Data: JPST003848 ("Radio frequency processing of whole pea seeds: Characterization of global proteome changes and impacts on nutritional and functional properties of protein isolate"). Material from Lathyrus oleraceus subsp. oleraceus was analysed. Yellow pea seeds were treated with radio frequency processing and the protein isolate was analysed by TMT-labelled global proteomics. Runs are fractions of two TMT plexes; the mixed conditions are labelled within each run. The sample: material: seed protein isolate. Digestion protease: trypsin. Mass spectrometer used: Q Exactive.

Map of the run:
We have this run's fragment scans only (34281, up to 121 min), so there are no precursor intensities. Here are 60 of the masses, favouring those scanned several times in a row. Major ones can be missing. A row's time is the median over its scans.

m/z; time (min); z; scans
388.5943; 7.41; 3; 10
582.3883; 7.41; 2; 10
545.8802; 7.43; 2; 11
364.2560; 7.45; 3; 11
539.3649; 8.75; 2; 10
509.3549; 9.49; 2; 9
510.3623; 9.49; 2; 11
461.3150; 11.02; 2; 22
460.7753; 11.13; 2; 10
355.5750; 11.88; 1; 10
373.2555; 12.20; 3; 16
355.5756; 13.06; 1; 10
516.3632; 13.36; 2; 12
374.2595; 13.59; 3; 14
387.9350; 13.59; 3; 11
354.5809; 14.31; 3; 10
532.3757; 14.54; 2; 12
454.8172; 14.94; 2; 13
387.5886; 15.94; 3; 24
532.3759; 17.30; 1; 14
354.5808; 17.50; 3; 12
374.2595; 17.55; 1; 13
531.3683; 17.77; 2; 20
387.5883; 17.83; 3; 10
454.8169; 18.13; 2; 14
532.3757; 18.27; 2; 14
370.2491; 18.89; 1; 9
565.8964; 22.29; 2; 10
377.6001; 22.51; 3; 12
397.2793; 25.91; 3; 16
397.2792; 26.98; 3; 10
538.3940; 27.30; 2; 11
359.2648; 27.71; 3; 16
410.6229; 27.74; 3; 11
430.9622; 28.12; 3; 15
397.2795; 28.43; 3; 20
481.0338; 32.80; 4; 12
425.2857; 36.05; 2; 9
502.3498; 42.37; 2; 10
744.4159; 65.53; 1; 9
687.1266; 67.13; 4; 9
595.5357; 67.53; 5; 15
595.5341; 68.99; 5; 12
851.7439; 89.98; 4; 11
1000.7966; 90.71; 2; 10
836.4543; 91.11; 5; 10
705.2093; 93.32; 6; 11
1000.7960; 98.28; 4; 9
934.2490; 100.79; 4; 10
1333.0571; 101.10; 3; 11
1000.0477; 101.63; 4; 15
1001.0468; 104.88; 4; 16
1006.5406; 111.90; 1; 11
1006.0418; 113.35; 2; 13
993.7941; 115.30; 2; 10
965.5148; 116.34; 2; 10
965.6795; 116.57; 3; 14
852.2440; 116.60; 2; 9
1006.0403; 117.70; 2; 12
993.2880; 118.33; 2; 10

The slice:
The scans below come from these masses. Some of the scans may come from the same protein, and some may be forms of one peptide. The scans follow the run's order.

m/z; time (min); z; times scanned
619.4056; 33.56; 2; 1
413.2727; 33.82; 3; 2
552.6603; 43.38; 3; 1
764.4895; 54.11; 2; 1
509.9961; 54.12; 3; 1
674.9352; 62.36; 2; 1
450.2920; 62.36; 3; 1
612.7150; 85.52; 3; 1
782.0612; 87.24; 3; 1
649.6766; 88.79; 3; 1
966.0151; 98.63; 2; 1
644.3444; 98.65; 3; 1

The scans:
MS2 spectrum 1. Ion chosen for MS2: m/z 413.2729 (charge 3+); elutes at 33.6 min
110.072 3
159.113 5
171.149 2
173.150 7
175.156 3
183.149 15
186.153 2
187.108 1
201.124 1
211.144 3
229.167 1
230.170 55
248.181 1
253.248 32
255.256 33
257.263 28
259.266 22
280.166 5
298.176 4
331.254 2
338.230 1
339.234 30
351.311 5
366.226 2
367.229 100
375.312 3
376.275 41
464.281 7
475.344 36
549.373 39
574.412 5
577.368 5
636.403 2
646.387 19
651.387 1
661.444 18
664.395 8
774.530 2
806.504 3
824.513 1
Likeliest peptide: [+229.1629]-HPLSVVK[+229.1629]
Assignment confidence: 99%
From: Fasciclin-like arabinogalactan protein 10 (KIW84_033783, A0A9D4XWT6)
Peak identities:
- b1, 367.229
- tag ion, 230.170
- y1, 376.275
- a3, 549.373
- y2, 475.344
- a1, 339.234
- b4-H2O, 646.387
- y4, 661.444
- int. PL-CO, 183.149
- b4, 664.395
- b2, 464.281
- int. PLS-H2O, 280.166
- y3, 574.412
- int. SV-CO, 159.113
- b3, 577.368
- int. PLS, 298.176
- imm. H, 110.072
- int. PL, 211.144
- a4, 636.403
- y5, 774.530
- int. LS, 201.124
- int. SV, 187.108

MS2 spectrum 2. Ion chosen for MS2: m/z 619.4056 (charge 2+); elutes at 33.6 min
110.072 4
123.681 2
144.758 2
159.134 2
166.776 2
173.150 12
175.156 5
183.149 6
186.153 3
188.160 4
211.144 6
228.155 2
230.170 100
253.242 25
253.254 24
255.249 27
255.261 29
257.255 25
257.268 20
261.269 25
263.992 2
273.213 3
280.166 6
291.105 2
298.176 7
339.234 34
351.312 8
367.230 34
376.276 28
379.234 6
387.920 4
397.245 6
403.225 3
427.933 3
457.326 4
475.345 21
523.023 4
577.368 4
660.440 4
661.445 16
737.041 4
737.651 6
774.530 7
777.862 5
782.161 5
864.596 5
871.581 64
Same neutral mass as scan 1, in a different charge state and at about the same time. Shared peaks include that scan's b1, b3, y1, y2, y4 and y5.
Likeliest peptide: [+229.1629]-HPLSVVK[+229.1629]
Assignment confidence: 98%
From: Fasciclin-like arabinogalactan protein 10 (KIW84_033783, A0A9D4XWT6)
Peak identities:
- tag ion, 230.170
- y6, 871.581
- b1, 367.230
- a1, 339.234
- y1, 376.276
- y2, 475.345
- y4, 661.445
- y5, 774.530
- int. PLS, 298.176
- int. PLS-H2O, 280.166
- int. PLSV, 397.245
- b3, 577.368
- imm. H, 110.072

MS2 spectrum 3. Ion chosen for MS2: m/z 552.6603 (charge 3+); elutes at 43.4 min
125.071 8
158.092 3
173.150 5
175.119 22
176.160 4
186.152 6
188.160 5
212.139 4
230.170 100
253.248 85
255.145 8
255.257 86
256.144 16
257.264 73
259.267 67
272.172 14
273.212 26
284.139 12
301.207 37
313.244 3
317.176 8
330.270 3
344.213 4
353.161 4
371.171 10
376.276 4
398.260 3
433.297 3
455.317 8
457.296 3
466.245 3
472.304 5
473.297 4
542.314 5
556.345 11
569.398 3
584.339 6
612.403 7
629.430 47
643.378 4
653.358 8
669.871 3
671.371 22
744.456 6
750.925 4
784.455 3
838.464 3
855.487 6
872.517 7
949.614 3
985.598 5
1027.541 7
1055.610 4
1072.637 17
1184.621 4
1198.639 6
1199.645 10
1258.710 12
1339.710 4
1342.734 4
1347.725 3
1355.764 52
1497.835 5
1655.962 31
Likeliest peptide: [+229.1629]-APWSIQDK[+229.1629]PR
Assignment confidence: 99%
From: Beta-hexosaminidase (KIW84_035628, A0A9D5B6X5)
Peak identities:
- tag ion, 230.170
- y9, 1355.764
- y3, 629.430
- b1, 301.207
- precursor, 1655.962
- a1, 273.212
- b4, 671.371
- y1, 175.119
- y7, 1072.637
- y2, 272.172
- y8, 1258.710
- a3, 556.345
- int. PWS, 371.171
- b4-H2O, 653.358
- y2-NH3, 255.145
- b7, 1027.541
- y3-NH3, 612.403
- y5, 872.517
- b3, 584.339
- y4, 744.456
- y5-NH3, 855.487
- y6, 985.598
- a4, 643.378
- int. PWS-H2O, 353.161
- y7-NH3, 1055.610
- b5, 784.455
- b2, 398.260
- y1-NH3, 158.092
- y9-NH3++, 669.871

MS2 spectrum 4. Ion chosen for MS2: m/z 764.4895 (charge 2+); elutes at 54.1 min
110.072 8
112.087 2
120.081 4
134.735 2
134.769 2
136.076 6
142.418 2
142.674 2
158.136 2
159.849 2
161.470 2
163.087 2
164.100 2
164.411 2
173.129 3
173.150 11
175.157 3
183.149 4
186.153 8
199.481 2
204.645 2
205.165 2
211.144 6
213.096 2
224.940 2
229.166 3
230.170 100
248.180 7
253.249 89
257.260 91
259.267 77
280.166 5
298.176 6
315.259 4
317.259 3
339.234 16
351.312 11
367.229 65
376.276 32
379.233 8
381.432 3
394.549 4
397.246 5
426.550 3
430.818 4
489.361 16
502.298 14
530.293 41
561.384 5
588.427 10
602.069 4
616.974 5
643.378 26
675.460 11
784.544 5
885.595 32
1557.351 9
Likeliest peptide: [+229.1629]-HYLPISVIK[+229.1629]
Assignment confidence: 99%
From: Beta-hexosaminidase (KIW84_035628, A0A9D5B6X5)
Peak identities:
- tag ion, 230.170
- b1, 367.229
- b2, 530.293
- y6, 885.595
- y1, 376.276
- b3, 643.378
- y2, 489.361
- a1, 339.234
- a2, 502.298
- y4, 675.460
- y3, 588.427
- imm. H, 110.072
- imm. Y, 136.076
- int. PIS, 298.176
- int. PISV, 397.246
- int. PIS-H2O, 280.166

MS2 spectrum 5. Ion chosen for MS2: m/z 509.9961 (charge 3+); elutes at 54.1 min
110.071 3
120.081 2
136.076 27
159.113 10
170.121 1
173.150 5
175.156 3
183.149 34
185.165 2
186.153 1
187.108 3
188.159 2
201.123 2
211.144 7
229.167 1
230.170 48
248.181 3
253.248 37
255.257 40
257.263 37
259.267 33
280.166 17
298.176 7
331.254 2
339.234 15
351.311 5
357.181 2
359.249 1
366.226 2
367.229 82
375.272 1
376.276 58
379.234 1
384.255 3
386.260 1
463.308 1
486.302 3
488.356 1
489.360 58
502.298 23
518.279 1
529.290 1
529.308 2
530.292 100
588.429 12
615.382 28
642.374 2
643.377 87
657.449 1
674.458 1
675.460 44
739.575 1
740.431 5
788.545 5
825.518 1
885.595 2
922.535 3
Same neutral mass as scan 4, in a different charge state and at about the same time. Recurring here: that scan's b1, b2, b3, y1, y2, y3, y4 and y6.
Likeliest peptide: [+229.1629]-HYLPISVIK[+229.1629]
Assignment confidence: 99%
From: Beta-hexosaminidase (KIW84_035628, A0A9D5B6X5)
Peak identities:
- b2, 530.292
- b3, 643.377
- b1, 367.229
- y2, 489.360
- y1, 376.276
- tag ion, 230.170
- y4, 675.460
- int. LP-CO, 183.149
- a3, 615.382
- imm. Y, 136.076
- a2, 502.298
- int. PIS-H2O, 280.166
- a1, 339.234
- y3, 588.429
- int. SV-CO, 159.113
- int. LP, 211.144
- int. PIS, 298.176
- y5, 788.545
- b4, 740.431
- imm. H, 110.071
- b6-H2O, 922.535
- int. SV, 187.108
- int. IS, 201.123
- y6, 885.595
- y1-NH3, 359.249
- y4-H2O, 657.449
- y5-NH3++, 386.260

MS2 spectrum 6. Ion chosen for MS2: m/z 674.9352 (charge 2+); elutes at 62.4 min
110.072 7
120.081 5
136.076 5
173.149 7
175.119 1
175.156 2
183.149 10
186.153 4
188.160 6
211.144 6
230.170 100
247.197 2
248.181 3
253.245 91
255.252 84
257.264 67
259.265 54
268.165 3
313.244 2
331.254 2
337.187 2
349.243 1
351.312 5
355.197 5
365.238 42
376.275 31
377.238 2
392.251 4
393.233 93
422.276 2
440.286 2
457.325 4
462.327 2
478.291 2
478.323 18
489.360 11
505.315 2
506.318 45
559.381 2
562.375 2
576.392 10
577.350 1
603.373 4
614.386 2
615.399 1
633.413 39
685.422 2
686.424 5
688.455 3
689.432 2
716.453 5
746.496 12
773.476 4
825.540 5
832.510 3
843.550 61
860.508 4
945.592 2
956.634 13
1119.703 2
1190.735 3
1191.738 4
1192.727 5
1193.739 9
Likeliest peptide: [+229.1629]-YLPIGSLK[+229.1629]
Assignment confidence: 99%
From: Fasciclin-like arabinogalactan protein 10 (KIW84_033783, A0A9D4XWT6)
Peak identities:
- tag ion, 230.170
- b1, 393.233
- y6, 843.550
- b2, 506.318
- a1, 365.238
- y4, 633.413
- y1, 376.275
- a2, 478.323
- y7, 956.634
- y5, 746.496
- y2, 489.360
- int. LP-CO, 183.149
- y3, 576.392
- int. LP, 211.144
- imm. Y, 136.076
- y6-H2O, 825.540
- b4, 716.453
- int. PIGS, 355.197
- b6, 860.508
- b5, 773.476
- b3, 603.373
- int. PIG, 268.165
- a4, 688.455
- a6, 832.510
- y6++, 422.276
- y4-H2O, 615.399

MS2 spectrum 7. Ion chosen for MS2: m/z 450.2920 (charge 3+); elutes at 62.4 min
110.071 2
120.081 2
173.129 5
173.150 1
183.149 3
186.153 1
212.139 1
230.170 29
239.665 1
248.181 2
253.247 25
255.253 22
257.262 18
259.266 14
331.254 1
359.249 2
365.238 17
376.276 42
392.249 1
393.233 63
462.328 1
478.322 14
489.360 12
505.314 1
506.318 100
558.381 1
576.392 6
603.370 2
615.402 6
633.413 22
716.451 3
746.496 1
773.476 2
The same neutral mass as scan 6, in a different charge state and at about the same time. The peaks in common include scan 6's b3, b4, b5, y1, y2, y3, y4 and y5.
Likeliest peptide: [+229.1629]-YLPIGSLK[+229.1629]
Assignment confidence: 99%
From: Fasciclin-like arabinogalactan protein 10 (KIW84_033783, A0A9D4XWT6)
Peak identities:
- b2, 506.318
- b1, 393.233
- y1, 376.276
- tag ion, 230.170
- y4, 633.413
- a1, 365.238
- a2, 478.322
- y2, 489.360
- y4-H2O, 615.402
- y3, 576.392
- b4, 716.451
- b5, 773.476
- b3, 603.370
- y1-NH3, 359.249
- y5, 746.496
- y3-H2O, 558.381

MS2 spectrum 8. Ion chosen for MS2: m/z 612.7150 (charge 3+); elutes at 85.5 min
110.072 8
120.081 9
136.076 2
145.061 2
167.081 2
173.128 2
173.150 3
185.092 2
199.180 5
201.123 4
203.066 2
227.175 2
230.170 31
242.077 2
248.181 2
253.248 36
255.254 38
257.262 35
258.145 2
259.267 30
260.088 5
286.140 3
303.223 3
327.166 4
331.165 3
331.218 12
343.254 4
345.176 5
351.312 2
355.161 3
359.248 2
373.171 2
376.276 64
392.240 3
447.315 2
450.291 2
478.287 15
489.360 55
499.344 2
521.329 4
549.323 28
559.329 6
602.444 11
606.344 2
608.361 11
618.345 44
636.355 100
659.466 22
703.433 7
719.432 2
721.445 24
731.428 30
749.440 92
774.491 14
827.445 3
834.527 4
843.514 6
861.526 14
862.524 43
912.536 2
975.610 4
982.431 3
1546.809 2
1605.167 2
Likeliest peptide: [+229.1629]-TFASLILSN[+0.9840]GLIK[+229.1629]
Assignment confidence: 90%
From: Fasciclin-like arabinogalactan protein 10 (KIW84_033783, A0A9D4XWT6)
Peak identities:
- b4, 636.355
- b5, 749.440
- y1, 376.276
- y2, 489.360
- b4-H2O, 618.345
- b6, 862.524
- tag ion, 230.170
- b5-H2O, 731.428
- b3, 549.323
- a5, 721.445
- y4, 659.466
- b2, 478.287
- y5, 774.491
- y6, 861.526
- b1, 331.218
- y3, 602.444
- a4, 608.361
- imm. F, 120.081
- y6-H2O, 843.514
- int. LI-CO, 199.180
- int. SN[+0.9840]G, 260.088
- a6, 834.527
- int. SL, 201.123
- b7, 975.610
- a3, 521.329
- a1, 303.223
- int. N[+0.9840]GL, 286.140
- int. SN[+0.9840], 203.066
- int. SL-CO, 173.128
- y1-NH3, 359.248
- int. SN[+0.9840]G-H2O, 242.077
- a2, 450.291
- int. LSN[+0.9840]G, 373.171
- int. LI, 227.175

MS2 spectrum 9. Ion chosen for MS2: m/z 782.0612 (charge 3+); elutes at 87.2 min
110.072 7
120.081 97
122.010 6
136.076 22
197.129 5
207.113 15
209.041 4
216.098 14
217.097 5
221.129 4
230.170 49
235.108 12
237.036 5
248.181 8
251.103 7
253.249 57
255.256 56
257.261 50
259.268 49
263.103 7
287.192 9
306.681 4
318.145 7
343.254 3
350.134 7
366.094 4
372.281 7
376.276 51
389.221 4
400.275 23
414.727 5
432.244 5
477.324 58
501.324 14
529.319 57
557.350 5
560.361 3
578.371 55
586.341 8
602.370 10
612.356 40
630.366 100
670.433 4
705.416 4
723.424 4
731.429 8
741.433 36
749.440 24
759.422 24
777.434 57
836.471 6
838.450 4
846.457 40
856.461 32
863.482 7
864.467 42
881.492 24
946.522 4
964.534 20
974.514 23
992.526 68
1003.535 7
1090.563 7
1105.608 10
Likeliest peptide: [+229.1629]-GLETFSQLC[+45.9877]SFDYTTK[+229.1629]
Assignment confidence: 90%
From: Beta-hexosaminidase (KIW84_035628, A0A9D5B6X5)
Peak identities:
- b4, 630.366
- imm. F, 120.081
- b7, 992.526
- y2, 477.324
- b5, 777.434
- b3, 529.319
- y3, 578.371
- y1, 376.276
- tag ion, 230.170
- b6, 864.467
- b6-H2O, 846.457
- b4-H2O, 612.356
- y4, 741.433
- y5, 856.461
- b5-H2O, 759.422
- a5, 749.440
- b2, 400.275
- b7-H2O, 974.514
- imm. Y, 136.076
- a7, 964.534
- int. FS-CO, 207.113
- int. SQ, 216.098
- a3, 501.324
- int. FS, 235.108
- b8, 1105.608
- a4, 602.370
- b1, 287.192
- a2, 372.281
- y7, 1090.563
- int. FD, 263.103
- int. SFD, 350.134
- y6, 1003.535
- a6, 836.471
- int. FS-H2O, 217.097
- int. C[+45.9877]S, 237.036
- y5-H2O, 838.450
- y4-H2O, 723.424
- int. C[+45.9877]S-CO, 209.041
- y3-H2O, 560.361

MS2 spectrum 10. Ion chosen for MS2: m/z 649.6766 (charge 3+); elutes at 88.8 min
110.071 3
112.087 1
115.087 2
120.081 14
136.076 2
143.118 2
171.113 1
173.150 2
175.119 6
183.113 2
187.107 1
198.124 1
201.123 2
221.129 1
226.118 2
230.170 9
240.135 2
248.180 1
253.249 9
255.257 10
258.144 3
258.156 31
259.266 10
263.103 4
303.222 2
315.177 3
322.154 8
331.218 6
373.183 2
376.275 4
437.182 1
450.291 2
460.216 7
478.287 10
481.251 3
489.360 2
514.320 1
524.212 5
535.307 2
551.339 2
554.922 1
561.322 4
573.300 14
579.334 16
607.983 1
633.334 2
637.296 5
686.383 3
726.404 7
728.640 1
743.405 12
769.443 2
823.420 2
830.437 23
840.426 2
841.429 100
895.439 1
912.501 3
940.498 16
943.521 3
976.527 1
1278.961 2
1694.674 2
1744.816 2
Likeliest peptide: [+229.1629]-TFTFDVISGILSDM[+15.9949]R
Assignment confidence: 99%
From: Beta-hexosaminidase (KIW84_035628, A0A9D5B6X5)
Peak identities:
- b5, 841.429
- y2-CH4SO, 258.156
- y8-CH4SO, 830.437
- b6, 940.498
- b3, 579.334
- imm. F, 120.081
- y5-CH4SO, 573.300
- y7-CH4SO, 743.405
- b2, 478.287
- tag ion, 230.170
- y2, 322.154
- b4, 726.404
- y4-CH4SO, 460.216
- b1, 331.218
- y1, 175.119
- y5, 637.296
- y4, 524.212
- b3-H2O, 561.322
- int. FD, 263.103
- y6-CH4SO, 686.383
- int. ISG, 258.144
- a6, 912.501
- y9-CH4SO, 943.521
- a1, 303.222
- b5-H2O, 823.420
- a2, 450.291
- int. IS, 201.123
- a3, 551.339
- int. IS-H2O, 183.113
- y3-CH4SO, 373.183
- int. ISG-H2O, 240.135
- int. GI-CO, 143.118
- y3, 437.182
- int. GI, 171.113
- imm. R-NH3, 112.087

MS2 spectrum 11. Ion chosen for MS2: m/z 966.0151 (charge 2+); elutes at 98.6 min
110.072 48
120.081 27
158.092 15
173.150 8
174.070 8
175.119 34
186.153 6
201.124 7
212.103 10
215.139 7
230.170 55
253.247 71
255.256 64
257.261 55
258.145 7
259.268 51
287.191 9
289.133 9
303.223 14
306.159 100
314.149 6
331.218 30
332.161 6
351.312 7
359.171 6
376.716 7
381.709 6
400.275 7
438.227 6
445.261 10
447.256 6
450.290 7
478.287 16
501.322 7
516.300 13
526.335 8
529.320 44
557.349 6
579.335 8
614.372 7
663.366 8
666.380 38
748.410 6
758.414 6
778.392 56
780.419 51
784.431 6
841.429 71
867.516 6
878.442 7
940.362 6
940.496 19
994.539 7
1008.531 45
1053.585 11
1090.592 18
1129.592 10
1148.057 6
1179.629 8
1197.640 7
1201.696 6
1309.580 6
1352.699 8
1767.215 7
Against scan 10, this peptide measures about 15.99 Da lighter. Shared peaks include scan 10's b1, b2, b3, b5, b6 and y1. Shifted by that mass: scan 10's y2 to 306.159.
Likeliest peptide: [+229.1629]-TFTFDVISGILSDMR
Assignment confidence: 99%
From: Beta-hexosaminidase (KIW84_035628, A0A9D5B6X5)
Peak identities:
- y2, 306.159
- b5, 841.429
- tag ion, 230.170
- y1, 175.119
- b1, 331.218
- imm. F, 120.081
- b6, 940.496
- y10, 1090.592
- b2, 478.287
- y1-NH3, 158.092
- a1, 303.223
- b7, 1053.585
- y2-NH3, 289.133
- b9-H2O, 1179.629
- y12, 1352.699
- b3, 579.335
- a2, 450.290
- int. ISG, 258.145
- b9, 1197.640
- y8, 878.442

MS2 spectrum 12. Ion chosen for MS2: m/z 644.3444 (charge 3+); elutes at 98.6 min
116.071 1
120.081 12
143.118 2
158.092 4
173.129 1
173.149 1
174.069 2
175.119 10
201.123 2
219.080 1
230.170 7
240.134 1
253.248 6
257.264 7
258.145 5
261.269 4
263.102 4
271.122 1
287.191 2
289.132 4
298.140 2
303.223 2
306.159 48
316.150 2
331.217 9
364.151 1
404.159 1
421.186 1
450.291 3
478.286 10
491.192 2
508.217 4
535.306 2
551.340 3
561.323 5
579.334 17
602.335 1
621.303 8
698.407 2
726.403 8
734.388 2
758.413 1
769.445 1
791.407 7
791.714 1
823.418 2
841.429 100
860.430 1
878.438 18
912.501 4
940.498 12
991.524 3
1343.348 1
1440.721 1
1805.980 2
Same neutral mass as scan 11, in a different charge state and at about the same time. The peaks in common include that scan's b1, b2, b3, b5, b6, y1, y2 and y8.
Likeliest peptide: [+229.1629]-TFTFDVISGILSDMR
Assignment confidence: 99%
From: Beta-hexosaminidase (KIW84_035628, A0A9D5B6X5)
Peak identities:
- b5, 841.429
- y2, 306.159
- y8, 878.438
- b3, 579.334
- b6, 940.498
- imm. F, 120.081
- y1, 175.119
- b2, 478.286
- b1, 331.217
- y5, 621.303
- b4, 726.403
- tag ion, 230.170
- y7, 791.407
- b3-H2O, 561.323
- int. ISG, 258.145
- y1-NH3, 158.092
- a6, 912.501
- y4, 508.217
- int. FD, 263.102
- y2-NH3, 289.132
- y9, 991.524
- a2, 450.291
- a3, 551.340
- b5-H2O, 823.418
- y4-NH3, 491.192
- a1, 303.223
- y6, 734.388
- int. LSD-H2O, 298.140
- int. IS, 201.123
- int. LSD, 316.150
- a4, 698.407
- y8-H2O, 860.430
- int. TFD, 364.151
- y3-NH3, 404.159
- y3, 421.186
- int. IS-CO, 173.129
- int. ISG-H2O, 240.134

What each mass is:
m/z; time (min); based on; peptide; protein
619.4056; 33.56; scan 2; [+229.1629]-HPLSVVK[+229.1629]; Fasciclin-like arabinogalactan protein 10 (A0A9D4XWT6)
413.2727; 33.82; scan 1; [+229.1629]-HPLSVVK[+229.1629]; Fasciclin-like arabinogalactan protein 10 (A0A9D4XWT6)
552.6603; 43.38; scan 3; [+229.1629]-APWSIQDK[+229.1629]PR; Beta-hexosaminidase (A0A9D5B6X5)
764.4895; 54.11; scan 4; [+229.1629]-HYLPISVIK[+229.1629]; Beta-hexosaminidase (A0A9D5B6X5)
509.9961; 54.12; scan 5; [+229.1629]-HYLPISVIK[+229.1629]; Beta-hexosaminidase (A0A9D5B6X5)
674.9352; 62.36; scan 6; [+229.1629]-YLPIGSLK[+229.1629]; Fasciclin-like arabinogalactan protein 10 (A0A9D4XWT6)
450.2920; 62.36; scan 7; [+229.1629]-YLPIGSLK[+229.1629]; Fasciclin-like arabinogalactan protein 10 (A0A9D4XWT6)
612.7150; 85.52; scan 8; [+229.1629]-TFASLILSN[+0.9840]GLIK[+229.1629]; Fasciclin-like arabinogalactan protein 10 (A0A9D4XWT6)
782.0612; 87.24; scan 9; [+229.1629]-GLETFSQLC[+45.9877]SFDYTTK[+229.1629]; Beta-hexosaminidase (A0A9D5B6X5)
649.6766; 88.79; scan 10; [+229.1629]-TFTFDVISGILSDM[+15.9949]R; Beta-hexosaminidase (A0A9D5B6X5)
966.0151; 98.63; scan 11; [+229.1629]-TFTFDVISGILSDMR; Beta-hexosaminidase (A0A9D5B6X5)
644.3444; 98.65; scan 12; [+229.1629]-TFTFDVISGILSDMR; Beta-hexosaminidase (A0A9D5B6X5)

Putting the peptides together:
- Scans 1, 2, 6, 7 and 8: 3 peptides of Fasciclin-like arabinogalactan protein 10 (KIW84_033783, A0A9D4XWT6). These scans cover residues 75-81, 198-210 and 258-265 of its 424 residues.
- Scans 3, 4, 5, 9, 10, 11 and 12: 4 peptides of Beta-hexosaminidase (KIW84_035628, A0A9D5B6X5). These scans cover residues 163-178, 185-194, 207-215 and 314-328 of its 551 residues.